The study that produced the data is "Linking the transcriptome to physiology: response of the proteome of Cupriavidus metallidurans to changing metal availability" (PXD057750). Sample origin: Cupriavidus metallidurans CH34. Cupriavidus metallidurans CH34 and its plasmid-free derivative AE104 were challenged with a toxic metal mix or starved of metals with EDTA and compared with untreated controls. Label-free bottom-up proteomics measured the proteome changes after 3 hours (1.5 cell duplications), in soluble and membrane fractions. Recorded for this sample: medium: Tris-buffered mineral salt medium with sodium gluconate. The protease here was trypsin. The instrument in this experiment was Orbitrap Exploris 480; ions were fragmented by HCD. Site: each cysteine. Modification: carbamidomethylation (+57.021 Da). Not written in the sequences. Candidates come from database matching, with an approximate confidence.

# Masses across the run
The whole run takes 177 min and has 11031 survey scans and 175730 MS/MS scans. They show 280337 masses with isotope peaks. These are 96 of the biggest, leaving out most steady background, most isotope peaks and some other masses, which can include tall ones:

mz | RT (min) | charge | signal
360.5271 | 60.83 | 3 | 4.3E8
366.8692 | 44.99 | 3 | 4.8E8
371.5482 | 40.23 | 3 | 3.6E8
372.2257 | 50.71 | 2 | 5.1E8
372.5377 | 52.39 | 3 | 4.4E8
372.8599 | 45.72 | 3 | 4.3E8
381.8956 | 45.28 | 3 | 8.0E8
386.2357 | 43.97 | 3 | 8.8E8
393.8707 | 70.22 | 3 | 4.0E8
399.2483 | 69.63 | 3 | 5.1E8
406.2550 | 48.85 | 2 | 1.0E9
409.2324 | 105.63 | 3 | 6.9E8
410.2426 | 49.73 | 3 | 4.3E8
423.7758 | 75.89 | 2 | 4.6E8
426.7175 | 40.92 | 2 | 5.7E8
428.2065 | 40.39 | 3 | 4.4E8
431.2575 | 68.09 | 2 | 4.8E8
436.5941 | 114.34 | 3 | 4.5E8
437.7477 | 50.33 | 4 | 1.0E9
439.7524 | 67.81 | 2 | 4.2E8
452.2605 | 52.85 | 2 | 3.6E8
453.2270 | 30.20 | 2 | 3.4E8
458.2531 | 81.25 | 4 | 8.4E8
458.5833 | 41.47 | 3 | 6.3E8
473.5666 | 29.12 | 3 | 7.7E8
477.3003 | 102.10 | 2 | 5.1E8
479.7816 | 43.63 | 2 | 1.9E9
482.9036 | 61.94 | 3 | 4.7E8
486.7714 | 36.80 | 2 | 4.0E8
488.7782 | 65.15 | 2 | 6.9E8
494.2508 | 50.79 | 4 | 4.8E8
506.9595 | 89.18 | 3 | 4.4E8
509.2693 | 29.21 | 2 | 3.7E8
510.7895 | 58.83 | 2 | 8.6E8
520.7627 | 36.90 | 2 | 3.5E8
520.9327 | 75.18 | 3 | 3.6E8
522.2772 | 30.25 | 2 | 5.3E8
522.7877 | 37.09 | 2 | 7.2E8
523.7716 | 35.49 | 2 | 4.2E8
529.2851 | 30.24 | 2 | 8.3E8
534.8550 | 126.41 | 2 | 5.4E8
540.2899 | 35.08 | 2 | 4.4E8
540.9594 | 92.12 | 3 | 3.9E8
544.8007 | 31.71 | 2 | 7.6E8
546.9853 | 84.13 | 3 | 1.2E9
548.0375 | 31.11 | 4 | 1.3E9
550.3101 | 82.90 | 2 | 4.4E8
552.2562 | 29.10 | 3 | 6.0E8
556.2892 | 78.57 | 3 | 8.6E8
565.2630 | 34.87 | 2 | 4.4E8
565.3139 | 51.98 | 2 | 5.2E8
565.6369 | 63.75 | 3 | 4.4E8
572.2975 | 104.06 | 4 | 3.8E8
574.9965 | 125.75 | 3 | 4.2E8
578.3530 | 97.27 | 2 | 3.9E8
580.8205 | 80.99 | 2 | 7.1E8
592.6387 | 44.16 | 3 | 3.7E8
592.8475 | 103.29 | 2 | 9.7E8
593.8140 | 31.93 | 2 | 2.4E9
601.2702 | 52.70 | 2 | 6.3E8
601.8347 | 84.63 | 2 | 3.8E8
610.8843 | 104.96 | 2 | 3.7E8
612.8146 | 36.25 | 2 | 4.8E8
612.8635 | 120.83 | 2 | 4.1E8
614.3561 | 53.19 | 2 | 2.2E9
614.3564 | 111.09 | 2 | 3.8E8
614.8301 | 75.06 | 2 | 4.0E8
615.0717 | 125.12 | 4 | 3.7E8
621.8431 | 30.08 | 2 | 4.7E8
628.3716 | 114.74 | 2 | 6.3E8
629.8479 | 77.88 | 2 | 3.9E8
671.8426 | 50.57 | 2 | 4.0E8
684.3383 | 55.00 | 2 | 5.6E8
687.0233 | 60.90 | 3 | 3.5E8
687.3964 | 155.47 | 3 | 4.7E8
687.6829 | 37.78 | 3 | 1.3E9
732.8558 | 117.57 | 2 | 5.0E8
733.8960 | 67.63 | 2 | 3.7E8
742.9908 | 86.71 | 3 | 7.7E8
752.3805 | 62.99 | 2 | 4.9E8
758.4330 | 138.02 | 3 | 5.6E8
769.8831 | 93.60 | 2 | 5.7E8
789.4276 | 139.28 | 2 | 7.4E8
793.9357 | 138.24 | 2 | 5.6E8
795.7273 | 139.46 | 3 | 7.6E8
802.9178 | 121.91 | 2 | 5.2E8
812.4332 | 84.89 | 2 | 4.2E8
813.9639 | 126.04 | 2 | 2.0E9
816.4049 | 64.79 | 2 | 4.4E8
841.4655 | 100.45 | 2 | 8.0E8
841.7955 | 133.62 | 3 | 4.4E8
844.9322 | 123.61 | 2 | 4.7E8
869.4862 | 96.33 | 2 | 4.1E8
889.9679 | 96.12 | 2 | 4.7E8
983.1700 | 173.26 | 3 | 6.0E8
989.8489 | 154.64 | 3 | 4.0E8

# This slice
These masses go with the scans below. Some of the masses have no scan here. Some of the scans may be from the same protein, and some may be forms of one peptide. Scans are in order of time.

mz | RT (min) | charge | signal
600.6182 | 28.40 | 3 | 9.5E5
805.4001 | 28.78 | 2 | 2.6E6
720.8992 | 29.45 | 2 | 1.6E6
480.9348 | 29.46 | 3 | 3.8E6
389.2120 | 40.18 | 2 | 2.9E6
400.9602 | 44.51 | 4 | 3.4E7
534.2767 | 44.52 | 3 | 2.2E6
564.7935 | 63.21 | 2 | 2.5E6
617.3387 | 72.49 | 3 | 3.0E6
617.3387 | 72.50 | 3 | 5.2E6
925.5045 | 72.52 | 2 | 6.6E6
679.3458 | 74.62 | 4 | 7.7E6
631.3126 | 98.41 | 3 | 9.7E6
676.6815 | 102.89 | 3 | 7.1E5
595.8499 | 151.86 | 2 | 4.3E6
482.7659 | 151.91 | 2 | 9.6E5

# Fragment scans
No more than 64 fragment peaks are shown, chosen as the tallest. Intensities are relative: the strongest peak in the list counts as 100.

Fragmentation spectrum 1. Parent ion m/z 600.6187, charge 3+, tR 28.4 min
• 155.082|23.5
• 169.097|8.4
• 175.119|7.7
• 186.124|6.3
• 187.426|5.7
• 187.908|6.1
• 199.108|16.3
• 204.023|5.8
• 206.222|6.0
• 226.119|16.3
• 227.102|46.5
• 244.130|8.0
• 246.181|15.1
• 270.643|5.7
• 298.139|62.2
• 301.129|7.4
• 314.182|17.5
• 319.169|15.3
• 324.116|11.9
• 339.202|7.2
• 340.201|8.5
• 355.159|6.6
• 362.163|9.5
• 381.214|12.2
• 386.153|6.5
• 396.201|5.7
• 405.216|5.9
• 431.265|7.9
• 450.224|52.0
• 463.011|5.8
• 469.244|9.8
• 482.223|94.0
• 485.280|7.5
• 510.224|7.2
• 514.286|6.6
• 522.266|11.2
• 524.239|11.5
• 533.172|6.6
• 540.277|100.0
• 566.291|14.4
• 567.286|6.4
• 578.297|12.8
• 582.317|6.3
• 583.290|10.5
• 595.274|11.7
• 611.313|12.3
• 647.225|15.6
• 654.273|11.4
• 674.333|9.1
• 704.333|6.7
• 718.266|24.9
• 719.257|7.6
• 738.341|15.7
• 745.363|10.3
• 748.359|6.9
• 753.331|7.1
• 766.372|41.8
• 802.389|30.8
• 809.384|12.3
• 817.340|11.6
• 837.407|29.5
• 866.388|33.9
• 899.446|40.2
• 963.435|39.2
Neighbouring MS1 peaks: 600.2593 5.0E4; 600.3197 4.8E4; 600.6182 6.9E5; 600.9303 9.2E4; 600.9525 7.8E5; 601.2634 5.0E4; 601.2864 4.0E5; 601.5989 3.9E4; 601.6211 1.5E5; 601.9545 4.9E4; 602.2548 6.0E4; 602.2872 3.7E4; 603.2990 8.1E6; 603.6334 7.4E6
Top candidate: GGKPEAPEAPGACM[+15.9949]NAVK
P(correct): 0.99
Ions assigned:
| m/z | ion |
|---|---|
| 155.08 | internal-PG |
| 169.10 | internal-AP |
| 186.12 | internal-GK |
| 199.11 | internal-PE-28 |
| 226.12 | b3-17 |
| 227.10 | internal-PE |
| 246.18 | y2 |
| 270.64 | b6^2 |
| 298.14 | internal-PEA |
| 319.17 | b7^2 |
| 340.20 | b4 |
| 355.16 | internal-EAPG |
| 431.27 | y4 |
| 450.22 | y9-64^2 |
| 469.24 | b5 |
| 482.22 | y9^2 |
| 522.27 | b6-18 |
| 524.24 | internal-PEAPE |
| 540.28 | b6 |
| 578.30 | y5 |
| 595.27 | internal-PEAPEA |
| 647.23 | internal-PGACM[+15.9949]N |
| 674.33 | y6-64 |
| 745.36 | y7-64 |
| 748.36 | b8-18 |
| 766.37 | b8 |
| 802.39 | y8-64 |
| 837.41 | b9 |
| 866.39 | y8 |
| 899.45 | y9-64 |
| 963.44 | y9 |

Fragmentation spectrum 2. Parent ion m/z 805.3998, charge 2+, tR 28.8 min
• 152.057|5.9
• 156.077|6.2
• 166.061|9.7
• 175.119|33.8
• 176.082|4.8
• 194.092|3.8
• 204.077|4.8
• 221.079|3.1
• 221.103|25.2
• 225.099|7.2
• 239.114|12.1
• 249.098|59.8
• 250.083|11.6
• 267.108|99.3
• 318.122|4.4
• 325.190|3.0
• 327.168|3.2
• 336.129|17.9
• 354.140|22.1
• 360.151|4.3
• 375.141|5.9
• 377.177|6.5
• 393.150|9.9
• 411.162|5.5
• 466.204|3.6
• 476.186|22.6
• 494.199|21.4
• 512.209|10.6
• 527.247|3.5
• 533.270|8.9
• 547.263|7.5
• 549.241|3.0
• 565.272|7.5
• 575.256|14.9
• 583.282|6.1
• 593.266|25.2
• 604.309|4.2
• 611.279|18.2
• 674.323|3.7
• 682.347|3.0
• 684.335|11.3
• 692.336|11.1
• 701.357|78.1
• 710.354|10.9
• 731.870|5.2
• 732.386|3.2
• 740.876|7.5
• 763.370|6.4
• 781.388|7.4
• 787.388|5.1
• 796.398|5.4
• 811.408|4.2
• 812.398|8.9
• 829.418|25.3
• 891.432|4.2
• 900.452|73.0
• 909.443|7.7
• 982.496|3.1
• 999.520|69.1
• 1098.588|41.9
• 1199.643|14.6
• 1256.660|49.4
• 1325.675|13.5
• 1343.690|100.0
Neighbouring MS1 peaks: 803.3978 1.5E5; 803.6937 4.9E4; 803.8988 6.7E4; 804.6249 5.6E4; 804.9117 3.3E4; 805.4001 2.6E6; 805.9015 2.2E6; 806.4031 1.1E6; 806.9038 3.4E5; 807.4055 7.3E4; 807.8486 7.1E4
Top candidate: EHSGTVVAQPAGVSDR
P(correct): 0.99
Ions assigned:
| m/z | ion |
|---|---|
| 175.12 | y1 |
| 225.10 | internal-HS |
| 239.11 | a2 |
| 249.10 | b2-18 |
| 267.11 | b2 |
| 325.19 | internal-PAGV |
| 336.13 | b3-18 |
| 354.14 | b3 |
| 360.15 | y3-17 |
| 377.18 | y3 |
| 393.15 | b4-18 |
| 411.16 | b4 |
| 494.20 | b5-18 |
| 512.21 | b5 |
| 527.25 | internal-PAGVSD |
| 533.27 | y5 |
| 583.28 | a6 |
| 593.27 | b6-18 |
| 604.31 | y6 |
| 611.28 | b6 |
| 684.34 | y7-17 |
| 692.34 | b7-18 |
| 701.36 | y7 |
| 731.87 | y15-18^2 |
| 740.88 | y15^2 |
| 763.37 | b8-18 |
| 781.39 | b8 |
| 796.40 | p-18^2 |
| 811.41 | y8-18 |
| 829.42 | y8 |
| 891.43 | b9-18 |
| 900.45 | y9 |
| 909.44 | b9 |
| 982.50 | y10-17 |
| 999.52 | y10 |
| 1098.59 | y11 |
| 1199.64 | y12 |
| 1256.66 | y13 |
| 1325.68 | y14-18 |
| 1343.69 | y14 |

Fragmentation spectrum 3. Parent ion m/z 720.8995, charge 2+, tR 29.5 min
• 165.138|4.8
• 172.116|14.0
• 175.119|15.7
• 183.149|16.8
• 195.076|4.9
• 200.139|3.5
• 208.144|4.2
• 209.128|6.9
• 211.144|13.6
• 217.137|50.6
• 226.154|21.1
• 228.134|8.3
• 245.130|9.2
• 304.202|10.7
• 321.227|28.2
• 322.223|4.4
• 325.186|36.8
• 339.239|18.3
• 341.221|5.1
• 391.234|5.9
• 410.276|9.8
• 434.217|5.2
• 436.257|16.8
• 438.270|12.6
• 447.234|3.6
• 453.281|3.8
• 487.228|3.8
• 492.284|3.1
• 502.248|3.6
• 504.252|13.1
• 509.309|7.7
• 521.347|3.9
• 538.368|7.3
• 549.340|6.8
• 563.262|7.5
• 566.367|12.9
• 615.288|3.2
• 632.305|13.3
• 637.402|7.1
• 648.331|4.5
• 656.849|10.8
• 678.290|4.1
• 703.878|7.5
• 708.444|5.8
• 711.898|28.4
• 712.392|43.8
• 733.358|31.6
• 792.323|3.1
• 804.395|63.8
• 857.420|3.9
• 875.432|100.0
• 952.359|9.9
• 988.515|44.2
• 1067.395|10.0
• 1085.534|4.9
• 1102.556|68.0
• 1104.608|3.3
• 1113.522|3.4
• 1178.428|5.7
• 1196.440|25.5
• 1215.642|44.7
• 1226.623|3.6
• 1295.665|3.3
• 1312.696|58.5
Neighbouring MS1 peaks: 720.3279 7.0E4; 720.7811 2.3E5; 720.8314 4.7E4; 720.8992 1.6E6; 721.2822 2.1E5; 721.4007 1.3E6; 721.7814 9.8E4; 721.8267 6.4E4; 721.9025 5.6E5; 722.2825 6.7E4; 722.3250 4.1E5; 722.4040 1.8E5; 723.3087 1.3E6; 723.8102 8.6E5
Top candidate: KPLNLAATQGGASGR
P(correct): 0.99
Ions assigned:
| m/z | ion |
|---|---|
| 175.12 | y1 |
| 183.15 | internal-PL-28 |
| 200.14 | internal-LN-28 |
| 208.14 | b2-18 |
| 209.13 | b2-17 |
| 211.14 | internal-PL |
| 226.15 | b2 |
| 228.13 | internal-LN |
| 321.23 | b3-18 |
| 325.19 | internal-PLN |
| 339.24 | b3 |
| 436.26 | b4-17 |
| 438.27 | internal-PLNL |
| 447.23 | y5 |
| 453.28 | b4 |
| 487.23 | y6-17 |
| 504.25 | y6 |
| 509.31 | internal-PLNLA |
| 538.37 | a5 |
| 549.34 | b5-17 |
| 566.37 | b5 |
| 615.29 | y7-17 |
| 632.31 | y7 |
| 637.40 | b6 |
| 656.85 | y14^2 |
| 708.44 | b7 |
| 711.90 | p-18^2 |
| 712.39 | p-17^2 |
| 733.36 | y8 |
| 804.40 | y9 |
| 857.42 | y10-18 |
| 875.43 | y10 |
| 988.52 | y11 |
| 1085.53 | y12-17 |
| 1102.56 | y12 |
| 1104.61 | b12-18 |
| 1215.64 | y13 |
| 1295.67 | y14-17 |
| 1312.70 | y14 |
Probable co-eluting peptide: MIEDCNDEVCR [z=2] - b2 245.13, y3 434.22, y4 563.26, y5 678.29, y7 952.36

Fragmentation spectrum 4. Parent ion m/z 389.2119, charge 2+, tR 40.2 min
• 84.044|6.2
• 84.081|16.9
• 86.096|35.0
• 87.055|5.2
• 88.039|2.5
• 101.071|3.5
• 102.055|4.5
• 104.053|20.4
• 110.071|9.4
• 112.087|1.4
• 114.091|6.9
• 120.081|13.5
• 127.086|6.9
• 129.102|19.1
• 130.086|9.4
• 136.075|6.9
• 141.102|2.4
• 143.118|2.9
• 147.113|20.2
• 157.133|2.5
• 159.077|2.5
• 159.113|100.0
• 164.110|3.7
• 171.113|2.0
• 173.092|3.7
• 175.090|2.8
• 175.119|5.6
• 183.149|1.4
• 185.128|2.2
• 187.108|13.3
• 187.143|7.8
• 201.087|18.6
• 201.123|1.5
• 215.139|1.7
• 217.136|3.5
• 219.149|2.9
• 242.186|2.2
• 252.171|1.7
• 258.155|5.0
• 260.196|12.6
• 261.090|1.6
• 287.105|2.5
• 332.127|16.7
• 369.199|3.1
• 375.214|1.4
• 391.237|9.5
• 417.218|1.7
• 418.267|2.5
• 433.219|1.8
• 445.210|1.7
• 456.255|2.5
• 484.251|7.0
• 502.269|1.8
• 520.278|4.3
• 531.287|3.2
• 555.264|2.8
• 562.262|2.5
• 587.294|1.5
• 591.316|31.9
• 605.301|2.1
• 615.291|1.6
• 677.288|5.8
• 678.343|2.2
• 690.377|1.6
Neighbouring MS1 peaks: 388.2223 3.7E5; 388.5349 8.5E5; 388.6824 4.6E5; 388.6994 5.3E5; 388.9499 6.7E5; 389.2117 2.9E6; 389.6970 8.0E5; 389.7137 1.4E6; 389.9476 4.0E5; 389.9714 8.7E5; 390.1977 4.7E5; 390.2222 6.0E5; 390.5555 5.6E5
Top candidate: SVAEMLK
P(correct): 0.99
Ions assigned:
| m/z | ion |
|---|---|
| 84.04 | E-18 immonium |
| 84.08 | K-17 immonium |
| 86.10 | L/I immonium |
| 102.06 | E immonium |
| 104.05 | M immonium |
| 129.10 | y1-18 |
| 130.09 | y1-17 |
| 143.12 | internal-VA-28 |
| 147.11 | y1 |
| 159.11 | a2 |
| 171.11 | internal-VA |
| 173.09 | internal-AE-28 |
| 187.11 | b2 |
| 201.09 | internal-AE |
| 242.19 | y2-18 |
| 260.20 | y2 |
| 261.09 | internal-EM |
| 332.13 | internal-AEM |
| 391.24 | y3 |
| 445.21 | internal-AEML |
| 502.27 | y4-18 |
| 520.28 | y4 |
| 591.32 | y5 |

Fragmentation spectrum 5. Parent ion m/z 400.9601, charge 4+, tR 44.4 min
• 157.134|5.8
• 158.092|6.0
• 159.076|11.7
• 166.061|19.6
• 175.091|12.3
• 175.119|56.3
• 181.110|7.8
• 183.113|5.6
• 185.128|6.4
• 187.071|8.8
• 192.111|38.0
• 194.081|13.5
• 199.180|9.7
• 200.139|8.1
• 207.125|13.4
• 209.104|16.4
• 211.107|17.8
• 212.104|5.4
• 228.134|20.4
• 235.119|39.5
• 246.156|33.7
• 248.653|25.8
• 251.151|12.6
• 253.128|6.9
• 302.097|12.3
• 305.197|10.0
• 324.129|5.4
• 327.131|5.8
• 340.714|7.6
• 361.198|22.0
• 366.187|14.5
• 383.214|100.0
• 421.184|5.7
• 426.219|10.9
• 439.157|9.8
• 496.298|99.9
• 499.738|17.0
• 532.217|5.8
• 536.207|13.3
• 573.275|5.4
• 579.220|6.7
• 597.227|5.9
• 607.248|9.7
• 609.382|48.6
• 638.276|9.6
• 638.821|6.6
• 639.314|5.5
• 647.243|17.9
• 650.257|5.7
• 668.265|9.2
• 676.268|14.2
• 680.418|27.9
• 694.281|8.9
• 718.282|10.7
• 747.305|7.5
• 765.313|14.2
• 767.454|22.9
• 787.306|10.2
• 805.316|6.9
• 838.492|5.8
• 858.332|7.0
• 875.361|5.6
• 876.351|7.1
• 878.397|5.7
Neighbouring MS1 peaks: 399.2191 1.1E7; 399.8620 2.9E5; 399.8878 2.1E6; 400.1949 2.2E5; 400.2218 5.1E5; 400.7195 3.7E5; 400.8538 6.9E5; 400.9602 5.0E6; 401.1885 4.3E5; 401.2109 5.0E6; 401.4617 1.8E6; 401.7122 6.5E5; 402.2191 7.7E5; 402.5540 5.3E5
Top candidate: VQPHADDASALLHAR
P(correct): 0.99
Ions assigned:
| m/z | ion |
|---|---|
| 157.13 | internal-AL-28 |
| 158.09 | y1-17 |
| 159.08 | internal-AS |
| 175.12 | y1 |
| 185.13 | internal-AL |
| 187.07 | internal-AD |
| 192.11 | y3^2 |
| 200.14 | a2 |
| 207.13 | internal-PH-28 |
| 209.10 | internal-HA |
| 211.11 | b2-17 |
| 228.13 | b2 |
| 235.12 | internal-PH |
| 246.16 | y2 |
| 248.65 | y4^2 |
| 251.15 | internal-LH |
| 302.10 | internal-ADD |
| 305.20 | y5^2 |
| 324.13 | internal-HAD |
| 340.71 | y6^2 |
| 366.19 | y3-17 |
| 383.21 | y3 |
| 421.18 | internal-PHAD |
| 426.22 | y12^3 |
| 439.16 | internal-HADD |
| 496.30 | y4 |
| 536.21 | internal-PHADD |
| 607.25 | internal-PHADDA |
| 609.38 | y5 |
| 638.82 | y12^2 |
| 680.42 | y6 |
| 767.45 | y7 |
| 838.49 | y8 |

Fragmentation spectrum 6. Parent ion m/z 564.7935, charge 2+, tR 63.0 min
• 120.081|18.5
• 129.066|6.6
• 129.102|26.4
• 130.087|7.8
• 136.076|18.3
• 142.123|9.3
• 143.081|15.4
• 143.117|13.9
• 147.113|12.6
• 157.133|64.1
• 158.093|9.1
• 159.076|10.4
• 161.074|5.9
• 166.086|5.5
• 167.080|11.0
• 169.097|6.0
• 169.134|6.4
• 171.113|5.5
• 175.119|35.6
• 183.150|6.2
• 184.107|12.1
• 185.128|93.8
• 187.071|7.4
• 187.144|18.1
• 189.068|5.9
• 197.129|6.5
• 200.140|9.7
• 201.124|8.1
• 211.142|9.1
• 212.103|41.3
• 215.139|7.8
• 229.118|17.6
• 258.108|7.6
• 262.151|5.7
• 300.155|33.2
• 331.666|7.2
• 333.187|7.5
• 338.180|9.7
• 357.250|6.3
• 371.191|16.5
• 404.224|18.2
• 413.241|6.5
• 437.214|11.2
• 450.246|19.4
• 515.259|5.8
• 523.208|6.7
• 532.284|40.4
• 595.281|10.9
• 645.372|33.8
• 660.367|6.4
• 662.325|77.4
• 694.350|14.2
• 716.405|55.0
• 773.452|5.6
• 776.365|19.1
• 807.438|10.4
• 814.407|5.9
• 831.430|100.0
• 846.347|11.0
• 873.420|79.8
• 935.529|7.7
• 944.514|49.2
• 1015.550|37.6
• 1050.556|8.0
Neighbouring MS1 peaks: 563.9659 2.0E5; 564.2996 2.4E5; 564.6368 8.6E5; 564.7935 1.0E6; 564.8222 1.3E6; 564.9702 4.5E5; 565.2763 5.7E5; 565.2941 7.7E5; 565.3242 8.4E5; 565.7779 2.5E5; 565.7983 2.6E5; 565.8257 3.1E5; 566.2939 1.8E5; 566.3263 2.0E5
Top candidate: AALPNPDQFR
P(correct): 0.99
Ions assigned:
| m/z | ion |
|---|---|
| 120.08 | F immonium |
| 143.08 | b2 |
| 158.09 | y1-17 |
| 175.12 | y1 |
| 331.67 | y5^2 |
| 437.21 | y7^2 |
| 450.25 | y3 |
| 662.33 | y5 |
| 776.37 | y6 |
| 873.42 | y7 |
Probable co-eluting peptide: LTGLEQDKIVQEYR [z=3] - b2 215.14, y2 338.18, y4 595.28, y5 694.35, y6 807.44, y7 935.53, y8 1050.56

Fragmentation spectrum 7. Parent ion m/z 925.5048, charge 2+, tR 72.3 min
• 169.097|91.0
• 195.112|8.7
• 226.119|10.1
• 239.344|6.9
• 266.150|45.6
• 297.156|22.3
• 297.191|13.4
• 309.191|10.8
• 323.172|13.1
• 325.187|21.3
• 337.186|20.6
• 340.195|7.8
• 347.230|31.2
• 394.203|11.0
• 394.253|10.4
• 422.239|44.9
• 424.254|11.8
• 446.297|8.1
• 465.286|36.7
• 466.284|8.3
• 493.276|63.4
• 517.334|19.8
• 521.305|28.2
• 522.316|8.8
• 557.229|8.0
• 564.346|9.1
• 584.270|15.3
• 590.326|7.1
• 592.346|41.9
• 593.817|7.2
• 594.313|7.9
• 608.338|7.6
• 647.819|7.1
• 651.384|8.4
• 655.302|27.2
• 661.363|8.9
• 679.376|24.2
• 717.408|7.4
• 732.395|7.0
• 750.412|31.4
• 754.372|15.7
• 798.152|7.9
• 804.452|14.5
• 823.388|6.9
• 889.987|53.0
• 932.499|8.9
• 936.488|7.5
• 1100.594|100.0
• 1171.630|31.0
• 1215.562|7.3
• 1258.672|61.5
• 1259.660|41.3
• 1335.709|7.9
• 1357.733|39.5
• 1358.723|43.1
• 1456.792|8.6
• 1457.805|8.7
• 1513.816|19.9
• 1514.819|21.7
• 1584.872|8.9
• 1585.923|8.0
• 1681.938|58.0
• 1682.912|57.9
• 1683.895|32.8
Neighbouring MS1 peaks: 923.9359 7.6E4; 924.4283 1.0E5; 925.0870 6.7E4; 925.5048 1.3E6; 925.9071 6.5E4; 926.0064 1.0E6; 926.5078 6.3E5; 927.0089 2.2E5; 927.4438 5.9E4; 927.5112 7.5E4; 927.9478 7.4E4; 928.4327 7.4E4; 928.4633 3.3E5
Top candidate: APPAGVVSAPAQSAEAVSIK
P(correct): 0.99
Ions assigned:
| m/z | ion |
|---|---|
| 169.10 | b2 |
| 195.11 | internal-PP |
| 226.12 | internal-PAG |
| 266.15 | b3 |
| 297.16 | internal-PAQ |
| 309.19 | a4 |
| 323.17 | internal-PPAG |
| 325.19 | internal-PAGV |
| 337.19 | b4 |
| 347.23 | y3 |
| 394.20 | b5 |
| 422.24 | internal-PPAGV |
| 424.25 | internal-PAGVV |
| 446.30 | y4 |
| 493.28 | b6 |
| 517.33 | y5 |
| 521.31 | internal-PPAGVV |
| 564.35 | a7 |
| 584.27 | internal-PAQSAE |
| 592.35 | b7 |
| 651.38 | a8 |
| 661.36 | b8-18 |
| 679.38 | b8 |
| 717.41 | y7 |
| 732.40 | b9-18 |
| 750.41 | b9 |
| 804.45 | y8 |
| 889.99 | y19^2 |
| 932.50 | y9 |
| 1100.59 | y11 |
| 1171.63 | y12 |
| 1258.67 | y13 |
| 1357.73 | y14 |
| 1456.79 | y15 |
| 1457.81 | y15+i |
| 1513.82 | y16 |
| 1514.82 | y16+i |
| 1584.87 | y17 |

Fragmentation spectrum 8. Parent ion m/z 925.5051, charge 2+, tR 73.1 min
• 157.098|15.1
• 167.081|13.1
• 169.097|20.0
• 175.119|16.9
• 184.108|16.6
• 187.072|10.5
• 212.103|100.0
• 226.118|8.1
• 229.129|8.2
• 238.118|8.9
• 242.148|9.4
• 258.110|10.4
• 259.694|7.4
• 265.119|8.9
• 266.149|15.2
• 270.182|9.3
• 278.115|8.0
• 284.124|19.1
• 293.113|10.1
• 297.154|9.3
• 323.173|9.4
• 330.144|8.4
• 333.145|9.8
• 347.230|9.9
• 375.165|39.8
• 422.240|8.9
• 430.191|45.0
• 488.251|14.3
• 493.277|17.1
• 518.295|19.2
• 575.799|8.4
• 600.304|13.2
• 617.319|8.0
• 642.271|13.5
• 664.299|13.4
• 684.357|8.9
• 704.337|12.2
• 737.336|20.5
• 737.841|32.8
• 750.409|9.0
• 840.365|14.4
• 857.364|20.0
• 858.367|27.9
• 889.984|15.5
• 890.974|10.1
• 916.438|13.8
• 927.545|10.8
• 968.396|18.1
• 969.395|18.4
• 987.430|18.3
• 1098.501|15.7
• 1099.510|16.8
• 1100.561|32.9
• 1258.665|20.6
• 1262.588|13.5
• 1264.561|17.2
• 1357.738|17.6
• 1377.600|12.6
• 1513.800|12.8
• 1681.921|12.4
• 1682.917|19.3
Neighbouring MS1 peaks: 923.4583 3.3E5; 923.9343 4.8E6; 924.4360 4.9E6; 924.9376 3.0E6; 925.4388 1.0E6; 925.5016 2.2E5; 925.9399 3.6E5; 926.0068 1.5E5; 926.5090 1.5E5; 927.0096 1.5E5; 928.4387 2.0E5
The same precursor as scan 7. The peaks in common include scan 7's b3, b6, b9, y3, y13, y14, y16 and y19^2.
Top candidate: APPAGVVSAPAQSAEAVSIK
P(correct): 0.90
Ions assigned:
| m/z | ion |
|---|---|
| 169.10 | b2 |
| 266.15 | b3 |
| 347.23 | y3 |
| 493.28 | b6 |
| 750.41 | b9 |
| 889.98 | y19^2 |
| 1258.67 | y13 |
| 1357.74 | y14 |
| 1513.80 | y16 |
| 1681.92 | y18 |
| 1682.92 | y18+i |

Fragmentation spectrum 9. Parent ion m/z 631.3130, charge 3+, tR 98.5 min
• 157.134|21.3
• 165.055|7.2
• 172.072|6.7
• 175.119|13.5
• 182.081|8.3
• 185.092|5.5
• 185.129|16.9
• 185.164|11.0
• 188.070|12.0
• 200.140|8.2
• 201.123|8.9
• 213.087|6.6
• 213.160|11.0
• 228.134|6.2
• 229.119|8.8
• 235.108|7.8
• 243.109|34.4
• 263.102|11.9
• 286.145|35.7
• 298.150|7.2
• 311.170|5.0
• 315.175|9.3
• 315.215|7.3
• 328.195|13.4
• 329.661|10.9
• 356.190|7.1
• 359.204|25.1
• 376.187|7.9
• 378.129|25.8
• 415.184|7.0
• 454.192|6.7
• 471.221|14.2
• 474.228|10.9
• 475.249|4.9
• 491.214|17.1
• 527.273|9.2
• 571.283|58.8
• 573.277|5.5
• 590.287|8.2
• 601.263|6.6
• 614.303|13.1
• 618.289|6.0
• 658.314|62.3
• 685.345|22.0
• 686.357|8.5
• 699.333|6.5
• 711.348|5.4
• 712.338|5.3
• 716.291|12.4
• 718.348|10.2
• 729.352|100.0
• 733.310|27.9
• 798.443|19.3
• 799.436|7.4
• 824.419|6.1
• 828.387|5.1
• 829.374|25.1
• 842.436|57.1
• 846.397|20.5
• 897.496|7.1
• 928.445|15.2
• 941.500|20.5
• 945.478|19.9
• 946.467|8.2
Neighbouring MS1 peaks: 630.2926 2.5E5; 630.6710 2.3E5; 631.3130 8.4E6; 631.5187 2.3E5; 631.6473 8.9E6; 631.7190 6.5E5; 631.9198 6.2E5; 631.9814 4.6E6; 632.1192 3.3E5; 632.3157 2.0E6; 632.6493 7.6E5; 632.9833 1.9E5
Top candidate: no confident match

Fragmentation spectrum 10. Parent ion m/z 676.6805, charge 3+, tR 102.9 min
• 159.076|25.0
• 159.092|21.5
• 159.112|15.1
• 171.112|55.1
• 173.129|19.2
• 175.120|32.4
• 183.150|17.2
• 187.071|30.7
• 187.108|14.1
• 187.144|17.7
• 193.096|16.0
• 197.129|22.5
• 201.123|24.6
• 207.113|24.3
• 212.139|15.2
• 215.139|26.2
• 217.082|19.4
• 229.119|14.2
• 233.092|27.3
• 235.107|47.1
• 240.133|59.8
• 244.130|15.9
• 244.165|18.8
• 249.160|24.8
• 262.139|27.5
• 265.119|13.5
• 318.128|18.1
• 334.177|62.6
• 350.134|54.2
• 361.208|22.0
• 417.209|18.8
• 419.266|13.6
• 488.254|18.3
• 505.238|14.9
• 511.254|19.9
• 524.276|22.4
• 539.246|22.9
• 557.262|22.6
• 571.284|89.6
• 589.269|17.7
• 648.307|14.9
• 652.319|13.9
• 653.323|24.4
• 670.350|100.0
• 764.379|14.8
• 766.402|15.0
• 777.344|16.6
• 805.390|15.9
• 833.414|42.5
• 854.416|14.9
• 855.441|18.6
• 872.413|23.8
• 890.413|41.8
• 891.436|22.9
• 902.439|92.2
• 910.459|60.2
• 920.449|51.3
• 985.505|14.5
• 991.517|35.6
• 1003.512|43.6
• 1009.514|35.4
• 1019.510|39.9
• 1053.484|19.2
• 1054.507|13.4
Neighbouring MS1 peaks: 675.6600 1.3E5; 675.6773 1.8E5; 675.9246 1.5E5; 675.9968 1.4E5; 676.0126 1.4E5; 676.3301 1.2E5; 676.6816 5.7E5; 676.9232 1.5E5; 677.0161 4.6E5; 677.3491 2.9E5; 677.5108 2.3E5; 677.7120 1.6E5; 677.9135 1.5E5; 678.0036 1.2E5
Top candidate: RVAEDVYSVVGSIEYVDK
P(correct): 0.99
Ions assigned:
| m/z | ion |
|---|---|
| 244.13 | y2-18 |
| 262.14 | y2 |
| 361.21 | y3 |
| 417.21 | b7^2 |
| 524.28 | y4 |
| 571.28 | b5 |
| 653.32 | y5 |
| 670.35 | b6 |
| 766.40 | y6 |
| 833.41 | b7 |
| 902.44 | b8-18 |
| 910.46 | y8 |
| 920.45 | b8 |
| 991.52 | y9-18 |
| 1009.51 | y9 |
| 1019.51 | b9 |

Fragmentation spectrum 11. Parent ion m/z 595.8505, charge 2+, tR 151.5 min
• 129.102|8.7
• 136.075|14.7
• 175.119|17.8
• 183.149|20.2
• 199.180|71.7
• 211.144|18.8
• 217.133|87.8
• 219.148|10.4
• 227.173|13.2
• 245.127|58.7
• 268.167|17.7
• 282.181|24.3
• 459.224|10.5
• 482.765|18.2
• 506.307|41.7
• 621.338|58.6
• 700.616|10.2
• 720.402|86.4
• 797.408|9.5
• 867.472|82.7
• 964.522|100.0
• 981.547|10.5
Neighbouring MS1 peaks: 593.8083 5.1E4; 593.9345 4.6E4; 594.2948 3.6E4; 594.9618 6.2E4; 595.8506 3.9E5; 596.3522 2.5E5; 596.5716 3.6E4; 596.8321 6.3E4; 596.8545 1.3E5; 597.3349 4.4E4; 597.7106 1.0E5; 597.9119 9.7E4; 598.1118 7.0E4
Top candidate: LIPFVDAFLR
P(correct): 0.99
Ions assigned:
| m/z | ion |
|---|---|
| 175.12 | y1 |
| 183.15 | internal-IP-28 |
| 199.18 | a2 |
| 211.14 | internal-IP |
| 217.13 | internal-PF-28 |
| 227.17 | b2 |
| 245.13 | internal-PF |
| 459.22 | internal-PFVD |
| 482.77 | y8^2 |
| 506.31 | y4 |
| 621.34 | y5 |
| 720.40 | y6 |
| 867.47 | y7 |
| 964.52 | y8 |

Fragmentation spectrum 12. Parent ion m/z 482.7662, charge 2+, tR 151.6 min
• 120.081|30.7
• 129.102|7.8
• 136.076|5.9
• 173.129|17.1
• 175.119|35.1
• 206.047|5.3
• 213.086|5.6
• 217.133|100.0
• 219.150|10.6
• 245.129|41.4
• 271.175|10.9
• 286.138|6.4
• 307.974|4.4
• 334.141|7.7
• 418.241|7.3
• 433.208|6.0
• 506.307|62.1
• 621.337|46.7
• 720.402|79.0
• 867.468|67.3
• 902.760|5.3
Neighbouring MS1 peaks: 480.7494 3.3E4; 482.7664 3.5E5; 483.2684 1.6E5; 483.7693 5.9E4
Relative to scan 11, the neutral mass is about 226.17 Da lighter. Recurring here: that scan's y1, y4, y5, y6 and y7.
Top candidate: PFVDAFLR
P(correct): 0.99
Ions assigned:
| m/z | ion |
|---|---|
| 120.08 | F immonium |
| 175.12 | y1 |
| 217.13 | a2 |
| 245.13 | b2 |
| 271.18 | y2-17 |
| 286.14 | internal-VDA |
| 334.14 | internal-DAF |
| 418.24 | y3-17 |
| 433.21 | internal-FVDA |
| 506.31 | y4 |
| 621.34 | y5 |
| 720.40 | y6 |
| 867.47 | y7 |

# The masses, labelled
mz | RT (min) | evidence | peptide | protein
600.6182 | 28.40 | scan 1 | GGKPEAPEAPGACM[+15.9949]NAVK | DUF2880 domain-containing protein (Q1LFT5)
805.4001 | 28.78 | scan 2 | EHSGTVVAQPAGVSDR | rimM
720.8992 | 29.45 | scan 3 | KPLNLAATQGGASGR | rimM
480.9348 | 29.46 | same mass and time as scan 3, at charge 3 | KPLNLAATQGGASGR | rimM
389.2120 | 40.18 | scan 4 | SVAEMLK | rimM
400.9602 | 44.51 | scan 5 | VQPHADDASALLHAR | rimM
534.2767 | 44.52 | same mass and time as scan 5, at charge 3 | VQPHADDASALLHAR | rimM
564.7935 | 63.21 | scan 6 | AALPNPDQFR | DUF2880 domain-containing protein (Q1LFT5)
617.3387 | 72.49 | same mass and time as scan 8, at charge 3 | APPAGVVSAPAQSAEAVSIK | rimM
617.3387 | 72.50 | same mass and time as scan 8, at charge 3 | APPAGVVSAPAQSAEAVSIK | rimM
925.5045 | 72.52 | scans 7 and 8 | APPAGVVSAPAQSAEAVSIK | rimM
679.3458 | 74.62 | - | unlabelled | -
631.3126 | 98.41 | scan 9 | unlabelled | -
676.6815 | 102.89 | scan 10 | RVAEDVYSVVGSIEYVDK | DUF2880 domain-containing protein (Q1LFT5)
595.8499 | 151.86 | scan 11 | LIPFVDAFLR | rimM
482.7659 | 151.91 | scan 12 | PFVDAFLR | rimM

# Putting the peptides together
- Scans 1, 6 and 10: 3 peptides of DUF2880 domain-containing protein (Rmet_4124, Q1LFT5). These scans cover residues 42-69 and 77-94 of its 124 residues.
- Scans 2, 3, 4, 5, 7, 8, 11 and 12: 7 peptides of Ribosome maturation factor RimM (rimM, Q1LQE1). These scans cover residues 9-23, 59-73, 80-99, 105-127 and 194-203 of its 220 residues.